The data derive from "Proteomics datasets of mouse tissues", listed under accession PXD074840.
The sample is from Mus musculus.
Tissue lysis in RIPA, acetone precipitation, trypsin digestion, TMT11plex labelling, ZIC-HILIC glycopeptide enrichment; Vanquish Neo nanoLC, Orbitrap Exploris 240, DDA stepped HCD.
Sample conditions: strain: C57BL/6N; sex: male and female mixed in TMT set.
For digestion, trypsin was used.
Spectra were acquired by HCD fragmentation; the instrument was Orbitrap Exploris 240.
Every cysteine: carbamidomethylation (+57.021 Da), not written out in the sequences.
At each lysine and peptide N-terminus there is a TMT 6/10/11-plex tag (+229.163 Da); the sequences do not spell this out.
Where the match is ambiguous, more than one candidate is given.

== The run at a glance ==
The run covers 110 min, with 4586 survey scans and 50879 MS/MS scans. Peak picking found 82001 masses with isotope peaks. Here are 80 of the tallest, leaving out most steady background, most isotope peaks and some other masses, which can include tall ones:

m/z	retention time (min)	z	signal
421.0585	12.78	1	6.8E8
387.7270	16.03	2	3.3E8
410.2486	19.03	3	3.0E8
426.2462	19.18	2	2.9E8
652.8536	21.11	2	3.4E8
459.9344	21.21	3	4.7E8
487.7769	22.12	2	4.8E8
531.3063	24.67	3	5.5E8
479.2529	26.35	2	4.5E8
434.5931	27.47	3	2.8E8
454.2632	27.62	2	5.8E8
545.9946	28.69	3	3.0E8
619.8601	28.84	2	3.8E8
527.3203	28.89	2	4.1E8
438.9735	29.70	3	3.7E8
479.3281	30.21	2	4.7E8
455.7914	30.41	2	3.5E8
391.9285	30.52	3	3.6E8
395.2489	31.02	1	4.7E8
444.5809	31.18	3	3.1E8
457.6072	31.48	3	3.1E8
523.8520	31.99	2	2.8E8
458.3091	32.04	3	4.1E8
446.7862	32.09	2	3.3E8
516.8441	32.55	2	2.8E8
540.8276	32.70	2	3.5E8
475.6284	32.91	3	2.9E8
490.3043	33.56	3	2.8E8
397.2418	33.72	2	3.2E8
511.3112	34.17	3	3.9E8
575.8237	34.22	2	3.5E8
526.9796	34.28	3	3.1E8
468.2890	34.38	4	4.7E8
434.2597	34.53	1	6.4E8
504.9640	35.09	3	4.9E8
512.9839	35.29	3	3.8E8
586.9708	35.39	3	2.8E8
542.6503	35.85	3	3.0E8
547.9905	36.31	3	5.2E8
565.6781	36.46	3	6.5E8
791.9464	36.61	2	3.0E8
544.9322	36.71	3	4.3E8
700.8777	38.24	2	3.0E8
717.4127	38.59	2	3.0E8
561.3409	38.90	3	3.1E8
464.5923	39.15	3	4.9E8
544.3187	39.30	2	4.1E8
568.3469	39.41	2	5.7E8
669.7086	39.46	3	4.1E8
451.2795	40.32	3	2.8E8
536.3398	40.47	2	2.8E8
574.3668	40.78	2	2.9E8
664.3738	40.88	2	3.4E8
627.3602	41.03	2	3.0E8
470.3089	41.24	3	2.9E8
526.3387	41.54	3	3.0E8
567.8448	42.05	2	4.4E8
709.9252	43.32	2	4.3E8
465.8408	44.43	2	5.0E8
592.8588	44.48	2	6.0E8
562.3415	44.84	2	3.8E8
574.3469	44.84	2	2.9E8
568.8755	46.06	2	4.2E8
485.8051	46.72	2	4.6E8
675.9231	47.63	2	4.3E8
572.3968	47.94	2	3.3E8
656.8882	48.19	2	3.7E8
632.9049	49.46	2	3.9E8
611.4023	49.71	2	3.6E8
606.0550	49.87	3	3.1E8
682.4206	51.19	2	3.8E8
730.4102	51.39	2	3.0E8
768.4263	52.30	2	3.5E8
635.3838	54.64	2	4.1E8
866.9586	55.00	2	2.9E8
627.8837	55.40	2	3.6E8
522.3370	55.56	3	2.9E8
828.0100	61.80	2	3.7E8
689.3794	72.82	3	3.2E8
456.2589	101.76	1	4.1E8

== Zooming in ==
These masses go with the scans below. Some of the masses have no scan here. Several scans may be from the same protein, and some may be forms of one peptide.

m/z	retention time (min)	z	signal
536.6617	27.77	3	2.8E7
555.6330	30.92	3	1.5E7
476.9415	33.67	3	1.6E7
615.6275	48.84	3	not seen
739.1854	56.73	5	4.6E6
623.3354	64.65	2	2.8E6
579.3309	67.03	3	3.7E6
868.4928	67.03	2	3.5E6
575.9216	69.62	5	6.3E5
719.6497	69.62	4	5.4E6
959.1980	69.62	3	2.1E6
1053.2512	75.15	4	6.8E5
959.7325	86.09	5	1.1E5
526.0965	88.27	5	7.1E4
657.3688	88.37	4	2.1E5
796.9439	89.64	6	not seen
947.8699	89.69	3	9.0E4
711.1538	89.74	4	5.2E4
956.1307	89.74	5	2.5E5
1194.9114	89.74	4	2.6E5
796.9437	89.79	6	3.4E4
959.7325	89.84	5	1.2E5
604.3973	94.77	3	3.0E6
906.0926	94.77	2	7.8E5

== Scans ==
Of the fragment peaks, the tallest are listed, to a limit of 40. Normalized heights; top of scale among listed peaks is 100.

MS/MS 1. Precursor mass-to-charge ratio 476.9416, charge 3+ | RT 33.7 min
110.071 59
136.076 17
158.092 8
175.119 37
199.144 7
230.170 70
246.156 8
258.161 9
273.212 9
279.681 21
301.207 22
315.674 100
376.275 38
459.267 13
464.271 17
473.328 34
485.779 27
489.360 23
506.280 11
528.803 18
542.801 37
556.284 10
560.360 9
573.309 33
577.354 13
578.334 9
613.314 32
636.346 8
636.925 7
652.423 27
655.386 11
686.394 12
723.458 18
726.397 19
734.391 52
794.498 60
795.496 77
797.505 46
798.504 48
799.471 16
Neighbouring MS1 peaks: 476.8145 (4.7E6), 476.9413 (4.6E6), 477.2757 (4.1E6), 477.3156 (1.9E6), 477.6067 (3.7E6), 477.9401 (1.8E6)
Hits:
1. REDLLNNVAR, almost certain
Protein: 4-aminobutyrate aminotransferase, mitochondrial (Abat, P61922)
Ions assigned: [(158.092, "y1-NH3"), (175.119, "y1"), (230.170, "whole tag"), (246.156, "y2"), (258.161, "b2++"), (315.674, "b3++"), (459.267, "y4"), (485.779, "b6++"), (542.801, "b7++"), (556.284, "y5-NH3"), (573.309, "y5"), (613.314, "b3-NH3"), (686.394, "y6"), (726.397, "b4-NH3"), (799.471, "y7")]

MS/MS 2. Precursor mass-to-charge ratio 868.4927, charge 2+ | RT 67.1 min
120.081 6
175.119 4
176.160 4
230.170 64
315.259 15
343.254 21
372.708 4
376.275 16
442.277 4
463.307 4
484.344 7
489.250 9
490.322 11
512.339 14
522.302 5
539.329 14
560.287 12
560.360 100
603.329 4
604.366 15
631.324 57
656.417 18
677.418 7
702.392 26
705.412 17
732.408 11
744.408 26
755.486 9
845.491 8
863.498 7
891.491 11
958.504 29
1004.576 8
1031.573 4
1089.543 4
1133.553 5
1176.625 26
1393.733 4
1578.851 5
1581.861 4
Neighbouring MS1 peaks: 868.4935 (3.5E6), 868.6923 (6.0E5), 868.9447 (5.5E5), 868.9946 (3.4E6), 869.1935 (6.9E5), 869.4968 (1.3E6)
Hits:
1. IFNTWLGDPSK, almost certain
Protein: 4-aminobutyrate aminotransferase, mitochondrial (Abat, P61922)
Ions assigned: [(120.081, "immonium F"), (230.170, "whole tag"), (315.259, "a1"), (343.254, "b1"), (376.275, "y1"), (463.307, "y2"), (490.322, "b2"), (560.360, "y3"), (604.366, "b3"), (677.418, "a4"), (705.412, "b4"), (732.408, "y5"), (845.491, "y6"), (863.498, "a5"), (891.491, "b5"), (1004.576, "b6"), (1031.573, "y7"), (1176.625, "b8"), (1393.733, "y10")]

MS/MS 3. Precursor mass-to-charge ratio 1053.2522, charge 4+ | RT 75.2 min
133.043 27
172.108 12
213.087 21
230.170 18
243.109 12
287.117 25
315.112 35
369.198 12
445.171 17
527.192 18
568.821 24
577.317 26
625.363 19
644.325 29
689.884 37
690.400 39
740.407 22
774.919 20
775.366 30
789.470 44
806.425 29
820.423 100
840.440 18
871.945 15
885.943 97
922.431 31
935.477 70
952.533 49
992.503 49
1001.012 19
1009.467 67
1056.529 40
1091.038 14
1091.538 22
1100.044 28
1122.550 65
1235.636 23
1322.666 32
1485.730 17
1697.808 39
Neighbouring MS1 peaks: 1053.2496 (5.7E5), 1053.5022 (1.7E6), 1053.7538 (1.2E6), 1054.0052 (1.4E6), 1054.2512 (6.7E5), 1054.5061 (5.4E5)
Hits:
1. GFSKEELETCMVNQSPGCPDYSILSFMGAFHGR, almost certain
Protein: 4-aminobutyrate aminotransferase, mitochondrial (Abat, P61922)
Ions assigned: [(133.043, "immonium C(cam)"), (213.087, "int(PD)"), (230.170, "whole tag"), (243.109, "int(NQ)"), (315.112, "int(PGC)"), (369.198, "y3"), (527.192, "int(PGCPD)"), (568.821, "b6++"), (625.363, "b7++"), (644.325, "y6"), (689.884, "b8++"), (740.407, "b9++"), (775.366, "y7"), (820.423, "b10++"), (885.943, "b11++"), (922.431, "y8"), (935.477, "b12++"), (992.503, "b13++"), (1009.467, "y9"), (1056.529, "b14++"), (1091.038, "b15-H2O++"), (1091.538, "b15-NH3++"), (1100.044, "b15++"), (1122.550, "y10"), (1235.636, "y11"), (1322.666, "y12"), (1485.730, "y13"), (1697.808, "y15")]

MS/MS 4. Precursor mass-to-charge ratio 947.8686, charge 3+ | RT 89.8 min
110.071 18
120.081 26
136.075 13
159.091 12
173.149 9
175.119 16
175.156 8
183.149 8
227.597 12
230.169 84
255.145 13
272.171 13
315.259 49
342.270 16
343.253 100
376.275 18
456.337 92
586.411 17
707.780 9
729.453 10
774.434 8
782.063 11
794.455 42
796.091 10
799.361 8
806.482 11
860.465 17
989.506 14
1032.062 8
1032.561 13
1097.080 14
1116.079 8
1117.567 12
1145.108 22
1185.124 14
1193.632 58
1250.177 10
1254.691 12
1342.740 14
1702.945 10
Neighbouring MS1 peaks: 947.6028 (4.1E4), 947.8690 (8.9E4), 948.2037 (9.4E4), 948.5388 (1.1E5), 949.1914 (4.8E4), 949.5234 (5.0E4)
Hits:
1. ILPPENFVDKLQESLMSVAPR, almost certain
Protein: 4-aminobutyrate aminotransferase, mitochondrial (Abat, P61922)
Ions assigned: [(120.081, "immonium F"), (175.119, "y1"), (230.169, "whole tag"), (255.145, "y2-NH3"), (272.171, "y2"), (315.259, "a1"), (343.253, "b1"), (456.337, "b2"), (794.455, "y12++"), (796.091, "y19+++"), (806.482, "b10++"), (860.465, "y8"), (989.506, "y9"), (1032.062, "y16++"), (1032.561, "y16++ M+1"), (1117.567, "y10"), (1145.108, "y18++"), (1185.124, "y19-NH3++"), (1193.632, "y19++"), (1254.691, "b9"), (1702.945, "y13")]

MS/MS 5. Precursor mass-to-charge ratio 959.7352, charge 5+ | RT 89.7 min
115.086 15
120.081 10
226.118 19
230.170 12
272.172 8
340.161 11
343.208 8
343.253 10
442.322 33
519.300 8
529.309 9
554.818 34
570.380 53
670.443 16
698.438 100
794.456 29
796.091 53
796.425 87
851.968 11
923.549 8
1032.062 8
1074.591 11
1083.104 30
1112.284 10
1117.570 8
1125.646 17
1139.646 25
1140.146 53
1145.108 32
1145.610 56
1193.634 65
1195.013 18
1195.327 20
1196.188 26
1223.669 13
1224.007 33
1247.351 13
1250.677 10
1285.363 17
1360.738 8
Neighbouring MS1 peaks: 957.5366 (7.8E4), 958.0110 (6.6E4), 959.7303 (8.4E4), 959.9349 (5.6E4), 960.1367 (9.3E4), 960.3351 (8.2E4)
Hits:
1. LVQQPQNASTFINRPALGILP[+15.9949]PENFVDKLQESLMSVAPR via the M+2 peak, more likely than not
2. LVQQPQNASTFINRPALGILPP[+15.9949]ENFVDKLQESLMSVAPR via the M+2 peak, less likely
Protein: 4-aminobutyrate aminotransferase, mitochondrial (Abat, P61922)
Ions assigned, assuming the first: [(120.081, "immonium F"), (226.118, "int(QP)"), (230.170, "whole tag"), (272.172, "y2"), (340.161, "int(PQN)"), (343.208, "y3"), (343.253, "b1"), (442.322, "b2"), (529.309, "y5"), (570.380, "b3"), (670.443, "a4"), (698.438, "b4"), (794.456, "y12++"), (851.968, "y13++"), (923.549, "b6"), (1032.062, "y16++"), (1074.591, "b18-NH3++"), (1083.104, "b18++"), (1117.570, "y10"), (1139.646, "b19++"), (1140.146, "b19++ M+1"), (1145.108, "y18++"), (1145.610, "y18++ M+1"), (1196.188, "b20++")]

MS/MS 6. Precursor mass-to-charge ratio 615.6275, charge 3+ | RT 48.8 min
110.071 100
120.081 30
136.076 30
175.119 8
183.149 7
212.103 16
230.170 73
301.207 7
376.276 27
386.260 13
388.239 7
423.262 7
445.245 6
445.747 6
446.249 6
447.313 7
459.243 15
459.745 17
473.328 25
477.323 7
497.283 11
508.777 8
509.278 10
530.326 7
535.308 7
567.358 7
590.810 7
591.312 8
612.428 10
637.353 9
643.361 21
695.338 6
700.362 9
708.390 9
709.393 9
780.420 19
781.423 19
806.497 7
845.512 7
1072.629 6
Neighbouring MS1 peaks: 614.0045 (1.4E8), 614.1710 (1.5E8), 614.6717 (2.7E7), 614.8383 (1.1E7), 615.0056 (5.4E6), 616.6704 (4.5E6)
Hits:
1. GTFCSFDTPDEAIR, highly likely
Protein: 4-aminobutyrate aminotransferase, mitochondrial (Abat, P61922)
Ions assigned: [(120.081, "immonium F"), (175.119, "y1"), (230.170, "whole tag"), (388.239, "b2"), (535.308, "b3"), (695.338, "b4"), (700.362, "y6")]
Further peaks fit a co-eluting peptide: ALNDHHVYLEGTLLKPNM[+15.9949]VTAGHACTK/6 at m/z 616.50, with y1 376.276, y2 477.323, y3 637.353, b4 643.361, y4 708.390, b5 780.420

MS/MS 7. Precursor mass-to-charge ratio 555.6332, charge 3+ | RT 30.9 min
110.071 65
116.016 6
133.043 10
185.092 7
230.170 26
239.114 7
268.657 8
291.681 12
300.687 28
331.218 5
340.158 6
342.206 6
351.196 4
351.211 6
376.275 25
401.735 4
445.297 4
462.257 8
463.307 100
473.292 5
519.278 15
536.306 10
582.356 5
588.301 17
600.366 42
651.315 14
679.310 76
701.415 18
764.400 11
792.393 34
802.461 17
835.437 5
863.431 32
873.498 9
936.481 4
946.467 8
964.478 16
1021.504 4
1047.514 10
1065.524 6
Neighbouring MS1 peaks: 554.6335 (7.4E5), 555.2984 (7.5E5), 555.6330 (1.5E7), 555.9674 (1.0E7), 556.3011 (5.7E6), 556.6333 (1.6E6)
Hits:
1. TMGCLATTHSK, almost certain
Protein: 4-aminobutyrate aminotransferase, mitochondrial (Abat, P61922)
Ions assigned: [(110.071, "immonium H"), (133.043, "immonium C(cam)"), (230.170, "whole tag"), (239.114, "int(TH)"), (291.681, "y3-H2O++"), (300.687, "y3++"), (331.218, "b1"), (340.158, "int(TTH)"), (342.206, "y4-H2O++"), (351.211, "y4++"), (376.275, "y1"), (401.735, "y5++"), (445.297, "y2-H2O"), (462.257, "b2"), (463.307, "y2"), (519.278, "b3"), (582.356, "y3-H2O"), (600.366, "y3"), (651.315, "a4"), (679.310, "b4"), (701.415, "y4"), (764.400, "a5"), (792.393, "b5"), (802.461, "y5"), (835.437, "a6"), (863.431, "b6"), (873.498, "y6"), (936.481, "a7"), (946.467, "b7-H2O"), (964.478, "b7"), (1047.514, "b8-H2O"), (1065.524, "b8")]

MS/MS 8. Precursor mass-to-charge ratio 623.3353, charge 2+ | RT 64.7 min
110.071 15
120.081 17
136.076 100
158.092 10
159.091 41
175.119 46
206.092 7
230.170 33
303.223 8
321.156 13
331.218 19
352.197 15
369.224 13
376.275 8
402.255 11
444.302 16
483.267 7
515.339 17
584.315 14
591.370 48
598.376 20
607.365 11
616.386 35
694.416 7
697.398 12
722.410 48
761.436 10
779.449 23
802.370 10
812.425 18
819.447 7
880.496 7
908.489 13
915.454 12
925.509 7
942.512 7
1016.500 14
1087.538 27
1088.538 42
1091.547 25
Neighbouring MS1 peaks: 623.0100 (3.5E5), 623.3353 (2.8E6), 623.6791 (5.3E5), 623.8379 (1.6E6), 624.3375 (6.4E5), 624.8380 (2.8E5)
Hits:
1. TIFMWYR, almost certain
Protein: 4-aminobutyrate aminotransferase, mitochondrial (Abat, P61922)
Ions assigned: [(120.081, "immonium F"), (136.076, "immonium Y"), (158.092, "y1-NH3"), (159.091, "immonium W"), (175.119, "y1"), (230.170, "whole tag"), (303.223, "a1"), (321.156, "y2-NH3"), (331.218, "b1"), (444.302, "b2"), (591.370, "b3"), (694.416, "a4"), (722.410, "b4"), (802.370, "y5"), (880.496, "a5"), (908.489, "b5"), (915.454, "y6")]
Further peaks fit a co-eluting peptide: TALTYYLDITNPPR/3 at m/z 623.01, with y3 369.224, b2 402.255, y4 483.267, b3 515.339, y5 584.315, b4 616.386, y6 697.398, b5 779.449, y7 812.425, y8 925.509, b6 942.512

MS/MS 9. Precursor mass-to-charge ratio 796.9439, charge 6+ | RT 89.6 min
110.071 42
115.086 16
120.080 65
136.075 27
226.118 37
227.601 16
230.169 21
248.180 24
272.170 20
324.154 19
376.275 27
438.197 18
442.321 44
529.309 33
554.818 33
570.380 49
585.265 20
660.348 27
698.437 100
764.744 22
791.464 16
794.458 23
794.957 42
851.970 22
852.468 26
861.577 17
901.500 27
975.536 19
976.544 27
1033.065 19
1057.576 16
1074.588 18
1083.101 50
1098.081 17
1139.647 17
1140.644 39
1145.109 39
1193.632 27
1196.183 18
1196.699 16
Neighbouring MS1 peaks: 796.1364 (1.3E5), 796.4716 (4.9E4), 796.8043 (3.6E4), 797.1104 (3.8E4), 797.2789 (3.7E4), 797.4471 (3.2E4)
Compared with scan 4, this peptide measures about 1935.04 Da heavier. The peaks in common include that scan's y2, y12++, y18++ and y19++.
Hits:
1. LVQQPQNASTFINRPALGILPPENFVDKLQESLMSVAPR, highly likely
Protein: 4-aminobutyrate aminotransferase, mitochondrial (Abat, P61922)
Ions assigned: [(120.080, "immonium F"), (226.118, "int(QP)"), (230.169, "whole tag"), (272.170, "y2"), (324.154, "int(PPE)"), (438.197, "int(PPEN)"), (442.321, "b2"), (529.309, "y5"), (570.380, "b3"), (585.265, "int(PPENF)"), (660.348, "y6"), (698.437, "b4"), (794.458, "y12++"), (794.957, "y12++ M+1"), (851.970, "y13++"), (852.468, "y13++ M+1"), (901.500, "y14++"), (1074.588, "b18-NH3++"), (1083.101, "b18++"), (1139.647, "b19++"), (1145.109, "y18++"), (1193.632, "y19++"), (1196.183, "b20++")]

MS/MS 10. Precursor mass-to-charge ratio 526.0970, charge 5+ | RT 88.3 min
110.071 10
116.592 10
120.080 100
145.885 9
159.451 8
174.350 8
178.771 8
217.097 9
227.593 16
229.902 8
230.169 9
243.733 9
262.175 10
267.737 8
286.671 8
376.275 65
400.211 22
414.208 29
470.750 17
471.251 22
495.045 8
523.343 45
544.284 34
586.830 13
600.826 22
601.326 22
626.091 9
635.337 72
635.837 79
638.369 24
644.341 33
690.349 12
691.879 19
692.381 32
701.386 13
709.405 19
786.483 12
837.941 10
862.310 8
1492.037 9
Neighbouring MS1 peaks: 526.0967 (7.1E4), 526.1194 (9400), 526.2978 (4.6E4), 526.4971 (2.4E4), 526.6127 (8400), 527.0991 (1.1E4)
Hits:
1. DHHAHLFLSIFSGILADFK, almost certain
Protein: 4-aminobutyrate aminotransferase, mitochondrial (Abat, P61922)
Ions assigned: [(110.071, "immonium H"), (120.080, "immonium F"), (230.169, "whole tag"), (262.175, "y2++"), (376.275, "y1"), (414.208, "b5++"), (470.750, "b6++"), (523.343, "y2"), (544.284, "b7++"), (600.826, "b8++"), (601.326, "b8++ M+1"), (635.337, "b9-H2O++"), (635.837, "b9-H2O++ M+1"), (638.369, "y3"), (644.341, "b9++"), (690.349, "b4"), (691.879, "b10-H2O++"), (692.381, "y4-NH3"), (709.405, "y4")]

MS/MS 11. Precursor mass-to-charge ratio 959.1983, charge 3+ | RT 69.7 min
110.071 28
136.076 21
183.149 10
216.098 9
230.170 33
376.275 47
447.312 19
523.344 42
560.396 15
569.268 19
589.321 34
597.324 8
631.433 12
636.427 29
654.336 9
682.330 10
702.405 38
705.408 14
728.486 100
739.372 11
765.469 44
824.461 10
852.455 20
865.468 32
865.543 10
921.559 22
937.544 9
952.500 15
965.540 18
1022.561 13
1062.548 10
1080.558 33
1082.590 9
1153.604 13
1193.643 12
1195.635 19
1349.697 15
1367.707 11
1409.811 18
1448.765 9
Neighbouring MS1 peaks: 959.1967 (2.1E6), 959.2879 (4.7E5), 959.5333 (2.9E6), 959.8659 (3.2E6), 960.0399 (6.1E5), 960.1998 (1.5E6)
Hits:
1. MLDLYSQISSVPIGYNHPALAK, almost certain
Protein: 4-aminobutyrate aminotransferase, mitochondrial (Abat, P61922)
Ions assigned: [(110.071, "immonium H"), (136.076, "immonium Y"), (216.098, "int(SQ)"), (230.170, "whole tag"), (376.275, "y1"), (447.312, "y2"), (560.396, "y3"), (589.321, "b3"), (631.433, "y4"), (682.330, "int(PIGYNH)"), (702.405, "b4"), (705.408, "y11++"), (728.486, "y5"), (865.468, "b5"), (865.543, "y6"), (952.500, "b6"), (1062.548, "b7-H2O"), (1080.558, "b7"), (1193.643, "b8"), (1349.697, "b10-H2O"), (1367.707, "b10"), (1409.811, "y11"), (1448.765, "b11-H2O")]

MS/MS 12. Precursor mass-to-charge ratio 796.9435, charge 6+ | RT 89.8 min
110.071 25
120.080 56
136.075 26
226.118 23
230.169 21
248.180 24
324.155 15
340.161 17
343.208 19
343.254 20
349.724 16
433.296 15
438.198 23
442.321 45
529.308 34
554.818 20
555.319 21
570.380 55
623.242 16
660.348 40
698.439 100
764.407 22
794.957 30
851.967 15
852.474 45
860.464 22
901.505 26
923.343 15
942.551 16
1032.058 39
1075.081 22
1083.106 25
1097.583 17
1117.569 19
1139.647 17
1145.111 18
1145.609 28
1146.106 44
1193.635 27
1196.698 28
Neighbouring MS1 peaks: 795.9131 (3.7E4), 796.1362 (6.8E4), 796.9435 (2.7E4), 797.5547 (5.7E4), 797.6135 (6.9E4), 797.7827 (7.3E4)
Same precursor as scan 9 and at about the same time. Recurring here: scan 9's b18++, b19++, y5, y6, y13++, y14++, y18++ and y19++.
Hits:
1. LVQQPQNASTFINRPALGILPPENFVDKLQESLMSVAPR, highly likely
Protein: 4-aminobutyrate aminotransferase, mitochondrial (Abat, P61922)
Ions assigned: [(120.080, "immonium F"), (226.118, "int(QP)"), (230.169, "whole tag"), (324.155, "int(PPE)"), (340.161, "int(PQN)"), (343.208, "y3"), (343.254, "b1"), (438.198, "int(PPEN)"), (442.321, "b2"), (529.308, "y5"), (570.380, "b3"), (660.348, "y6"), (698.439, "b4"), (851.967, "y13++"), (860.464, "y8"), (901.505, "y14++"), (1032.058, "y16++"), (1083.106, "b18++"), (1117.569, "y10"), (1139.647, "b19++"), (1145.111, "y18++"), (1145.609, "y18++ M+1"), (1146.106, "y18++ M+2"), (1193.635, "y19++")]

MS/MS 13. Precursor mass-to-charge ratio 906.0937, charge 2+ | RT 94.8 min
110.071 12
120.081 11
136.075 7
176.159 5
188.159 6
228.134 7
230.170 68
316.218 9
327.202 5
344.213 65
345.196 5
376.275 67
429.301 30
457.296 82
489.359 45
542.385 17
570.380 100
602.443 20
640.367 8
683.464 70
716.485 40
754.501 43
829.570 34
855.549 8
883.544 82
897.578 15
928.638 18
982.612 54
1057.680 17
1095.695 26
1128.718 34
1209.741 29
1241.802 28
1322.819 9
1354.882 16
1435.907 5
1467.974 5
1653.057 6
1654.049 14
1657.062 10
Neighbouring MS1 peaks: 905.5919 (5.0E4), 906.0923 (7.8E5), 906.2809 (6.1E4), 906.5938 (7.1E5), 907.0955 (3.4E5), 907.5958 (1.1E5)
Hits:
1. NLLLAEVINIIK, almost certain
Protein: 4-aminobutyrate aminotransferase, mitochondrial (Abat, P61922)
Ions assigned: [(228.134, "int(IN)"), (230.170, "whole tag"), (316.218, "a1"), (327.202, "int(VIN)"), (344.213, "b1"), (376.275, "y1"), (429.301, "a2"), (457.296, "b2"), (489.359, "y2"), (542.385, "a3"), (570.380, "b3"), (602.443, "y3"), (683.464, "b4"), (716.485, "y4"), (754.501, "b5"), (829.570, "y5"), (855.549, "a6"), (883.544, "b6"), (897.578, "prec-NH3++"), (928.638, "y6"), (982.612, "b7"), (1057.680, "y7"), (1095.695, "b8"), (1128.718, "y8"), (1209.741, "b9"), (1241.802, "y9"), (1322.819, "b10"), (1354.882, "y10"), (1435.907, "b11"), (1467.974, "y11")]

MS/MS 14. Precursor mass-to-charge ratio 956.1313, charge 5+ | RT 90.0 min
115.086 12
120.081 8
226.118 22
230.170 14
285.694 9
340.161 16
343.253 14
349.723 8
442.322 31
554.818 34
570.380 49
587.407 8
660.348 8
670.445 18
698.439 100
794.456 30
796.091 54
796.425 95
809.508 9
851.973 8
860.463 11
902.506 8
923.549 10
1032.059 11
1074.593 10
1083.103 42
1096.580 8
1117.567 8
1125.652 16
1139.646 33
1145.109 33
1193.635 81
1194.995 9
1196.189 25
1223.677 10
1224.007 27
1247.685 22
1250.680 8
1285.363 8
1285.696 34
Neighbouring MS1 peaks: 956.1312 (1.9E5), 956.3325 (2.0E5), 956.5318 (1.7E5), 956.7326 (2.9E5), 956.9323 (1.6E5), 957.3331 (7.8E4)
Same neutral mass as scan 9, in a different charge state and at about the same time. Shared peaks include that scan's b18++, b19++, b20++, y6, y12++, y13++, y18++ and y19++.
Hits:
1. LVQQPQNASTFINRPALGILPPENFVDKLQESLMSVAPR, highly likely
Protein: 4-aminobutyrate aminotransferase, mitochondrial (Abat, P61922)
Ions assigned: [(120.081, "immonium F"), (226.118, "int(QP)"), (230.170, "whole tag"), (340.161, "int(PQN)"), (343.253, "b1"), (442.322, "b2"), (570.380, "b3"), (660.348, "y6"), (670.445, "a4"), (698.439, "b4"), (794.456, "y12++"), (796.091, "y19+++"), (796.425, "y19+++ M+1"), (851.973, "y13++"), (860.463, "y8"), (923.549, "b6"), (1032.059, "y16++"), (1074.593, "b18-NH3++"), (1083.103, "b18++"), (1096.580, "y17++"), (1117.567, "y10"), (1139.646, "b19++"), (1145.109, "y18++"), (1193.635, "y19++"), (1196.189, "b20++"), (1223.677, "y31+++"), (1224.007, "y31+++ M+1"), (1285.363, "y33+++"), (1285.696, "y33+++ M+1")]

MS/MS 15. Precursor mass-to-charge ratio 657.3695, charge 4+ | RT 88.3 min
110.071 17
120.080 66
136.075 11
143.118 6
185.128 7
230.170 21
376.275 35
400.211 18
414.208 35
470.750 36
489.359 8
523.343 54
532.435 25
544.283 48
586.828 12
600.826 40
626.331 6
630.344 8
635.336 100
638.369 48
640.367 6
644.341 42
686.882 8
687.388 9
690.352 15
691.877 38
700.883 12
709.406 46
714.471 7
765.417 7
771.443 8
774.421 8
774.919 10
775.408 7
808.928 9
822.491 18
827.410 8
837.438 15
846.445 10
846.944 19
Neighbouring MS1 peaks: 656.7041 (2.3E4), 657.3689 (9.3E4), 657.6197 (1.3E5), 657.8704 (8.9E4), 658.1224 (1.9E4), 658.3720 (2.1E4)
The same neutral mass as scan 10, in a different charge state and at about the same time. Shared peaks include scan 10's b6++, b7++, b8++, b9++, y1, y2, y3 and y4.
Hits:
1. DHHAHLFLSIFSGILADFK, almost certain
Protein: 4-aminobutyrate aminotransferase, mitochondrial (Abat, P61922)
Ions assigned: [(110.071, "immonium H"), (120.080, "immonium F"), (185.128, "int(LA)"), (230.170, "whole tag"), (376.275, "y1"), (414.208, "b5++"), (470.750, "b6++"), (523.343, "y2"), (544.283, "b7++"), (600.826, "b8++"), (635.336, "b9-H2O++"), (638.369, "y3"), (644.341, "b9++"), (690.352, "b4"), (691.877, "b10-H2O++"), (700.883, "b10++"), (709.406, "y4"), (765.417, "b11-H2O++"), (774.421, "b11++"), (774.919, "b11++ M+1"), (808.928, "b12-H2O++"), (822.491, "y5"), (827.410, "b5"), (837.438, "b13-H2O++"), (846.445, "b13++")]

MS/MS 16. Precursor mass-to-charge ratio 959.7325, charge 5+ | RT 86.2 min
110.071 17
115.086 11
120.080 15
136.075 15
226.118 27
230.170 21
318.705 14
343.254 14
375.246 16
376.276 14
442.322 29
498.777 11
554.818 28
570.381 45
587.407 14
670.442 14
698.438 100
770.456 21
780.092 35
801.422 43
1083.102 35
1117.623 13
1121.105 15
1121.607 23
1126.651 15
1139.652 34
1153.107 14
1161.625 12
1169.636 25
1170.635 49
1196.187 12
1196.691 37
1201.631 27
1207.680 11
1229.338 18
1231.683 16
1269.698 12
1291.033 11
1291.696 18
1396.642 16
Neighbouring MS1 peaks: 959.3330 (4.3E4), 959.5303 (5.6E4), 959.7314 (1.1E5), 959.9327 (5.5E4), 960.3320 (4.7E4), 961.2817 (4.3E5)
Hits:
1. LVQQPQNASTFINRPALGILPPENFVDKLQESLM[+15.9949]SVAPR via the M+2 peak, about even
Protein: 4-aminobutyrate aminotransferase, mitochondrial (Abat, P61922), if the peptide is right
Ions assigned: [(120.080, "immonium F"), (226.118, "int(QP)"), (230.170, "whole tag"), (343.254, "b1"), (442.322, "b2"), (570.381, "b3"), (670.442, "a4"), (698.438, "b4"), (801.422, "y19+++"), (1083.102, "b18++"), (1121.105, "y18-CH4SO++"), (1121.607, "y18-CH4SO++ M+1"), (1139.652, "b19++"), (1153.107, "y18++"), (1169.636, "y19-CH4SO++"), (1196.187, "b20++"), (1196.691, "b20++ M+1"), (1201.631, "y19++")]

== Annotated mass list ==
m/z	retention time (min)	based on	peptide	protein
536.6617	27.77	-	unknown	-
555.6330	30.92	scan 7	TMGCLATTHSK	Abat
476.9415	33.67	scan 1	REDLLNNVAR	Abat
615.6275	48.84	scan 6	GTFCSFDTPDEAIR	Abat
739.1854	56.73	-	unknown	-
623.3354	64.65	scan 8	TIFMWYR	Abat
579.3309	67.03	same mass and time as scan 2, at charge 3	IFNTWLGDPSK	Abat
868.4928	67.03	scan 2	IFNTWLGDPSK	Abat
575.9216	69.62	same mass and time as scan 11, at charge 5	MLDLYSQISSVPIGYNHPALAK	Abat
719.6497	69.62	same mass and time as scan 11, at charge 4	MLDLYSQISSVPIGYNHPALAK	Abat
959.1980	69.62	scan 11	MLDLYSQISSVPIGYNHPALAK	Abat
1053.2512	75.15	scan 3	GFSKEELETCMVNQSPGCPDYSILSFMGAFHGR	Abat
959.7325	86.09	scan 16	LVQQPQNASTFINRPALGILPPENFVDKLQESLM[+15.9949]SVAPR via the M+2 peak (uncertain)	Abat, if the peptide is right
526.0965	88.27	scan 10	DHHAHLFLSIFSGILADFK	Abat
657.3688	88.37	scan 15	DHHAHLFLSIFSGILADFK	Abat
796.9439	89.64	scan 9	LVQQPQNASTFINRPALGILPPENFVDKLQESLMSVAPR	Abat
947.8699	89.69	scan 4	ILPPENFVDKLQESLMSVAPR	Abat
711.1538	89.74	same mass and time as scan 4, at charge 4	ILPPENFVDKLQESLMSVAPR	Abat
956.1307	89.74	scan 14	LVQQPQNASTFINRPALGILPPENFVDKLQESLMSVAPR	Abat
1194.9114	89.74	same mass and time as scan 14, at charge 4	LVQQPQNASTFINRPALGILPPENFVDKLQESLMSVAPR	Abat
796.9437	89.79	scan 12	LVQQPQNASTFINRPALGILPPENFVDKLQESLMSVAPR	Abat
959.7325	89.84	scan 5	LVQQPQNASTFINRPALGILP[+15.9949]PENFVDKLQESLMSVAPR via the M+2 peak (site uncertain)	Abat
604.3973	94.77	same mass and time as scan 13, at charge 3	NLLLAEVINIIK	Abat
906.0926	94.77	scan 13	NLLLAEVINIIK	Abat

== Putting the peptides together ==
- Scans 1, 2, 3, 4, 5, 6, 7, 8, 9, 10, 11, 12, 13, 14 and 15: 11 peptides of 4-aminobutyrate aminotransferase, mitochondrial (Abat, P61922). These scans cover residues 93-153, 174-180, 188-231, 378-410, 437-450 and 482-500 of its 500 residues. Scan 16 may belong here too.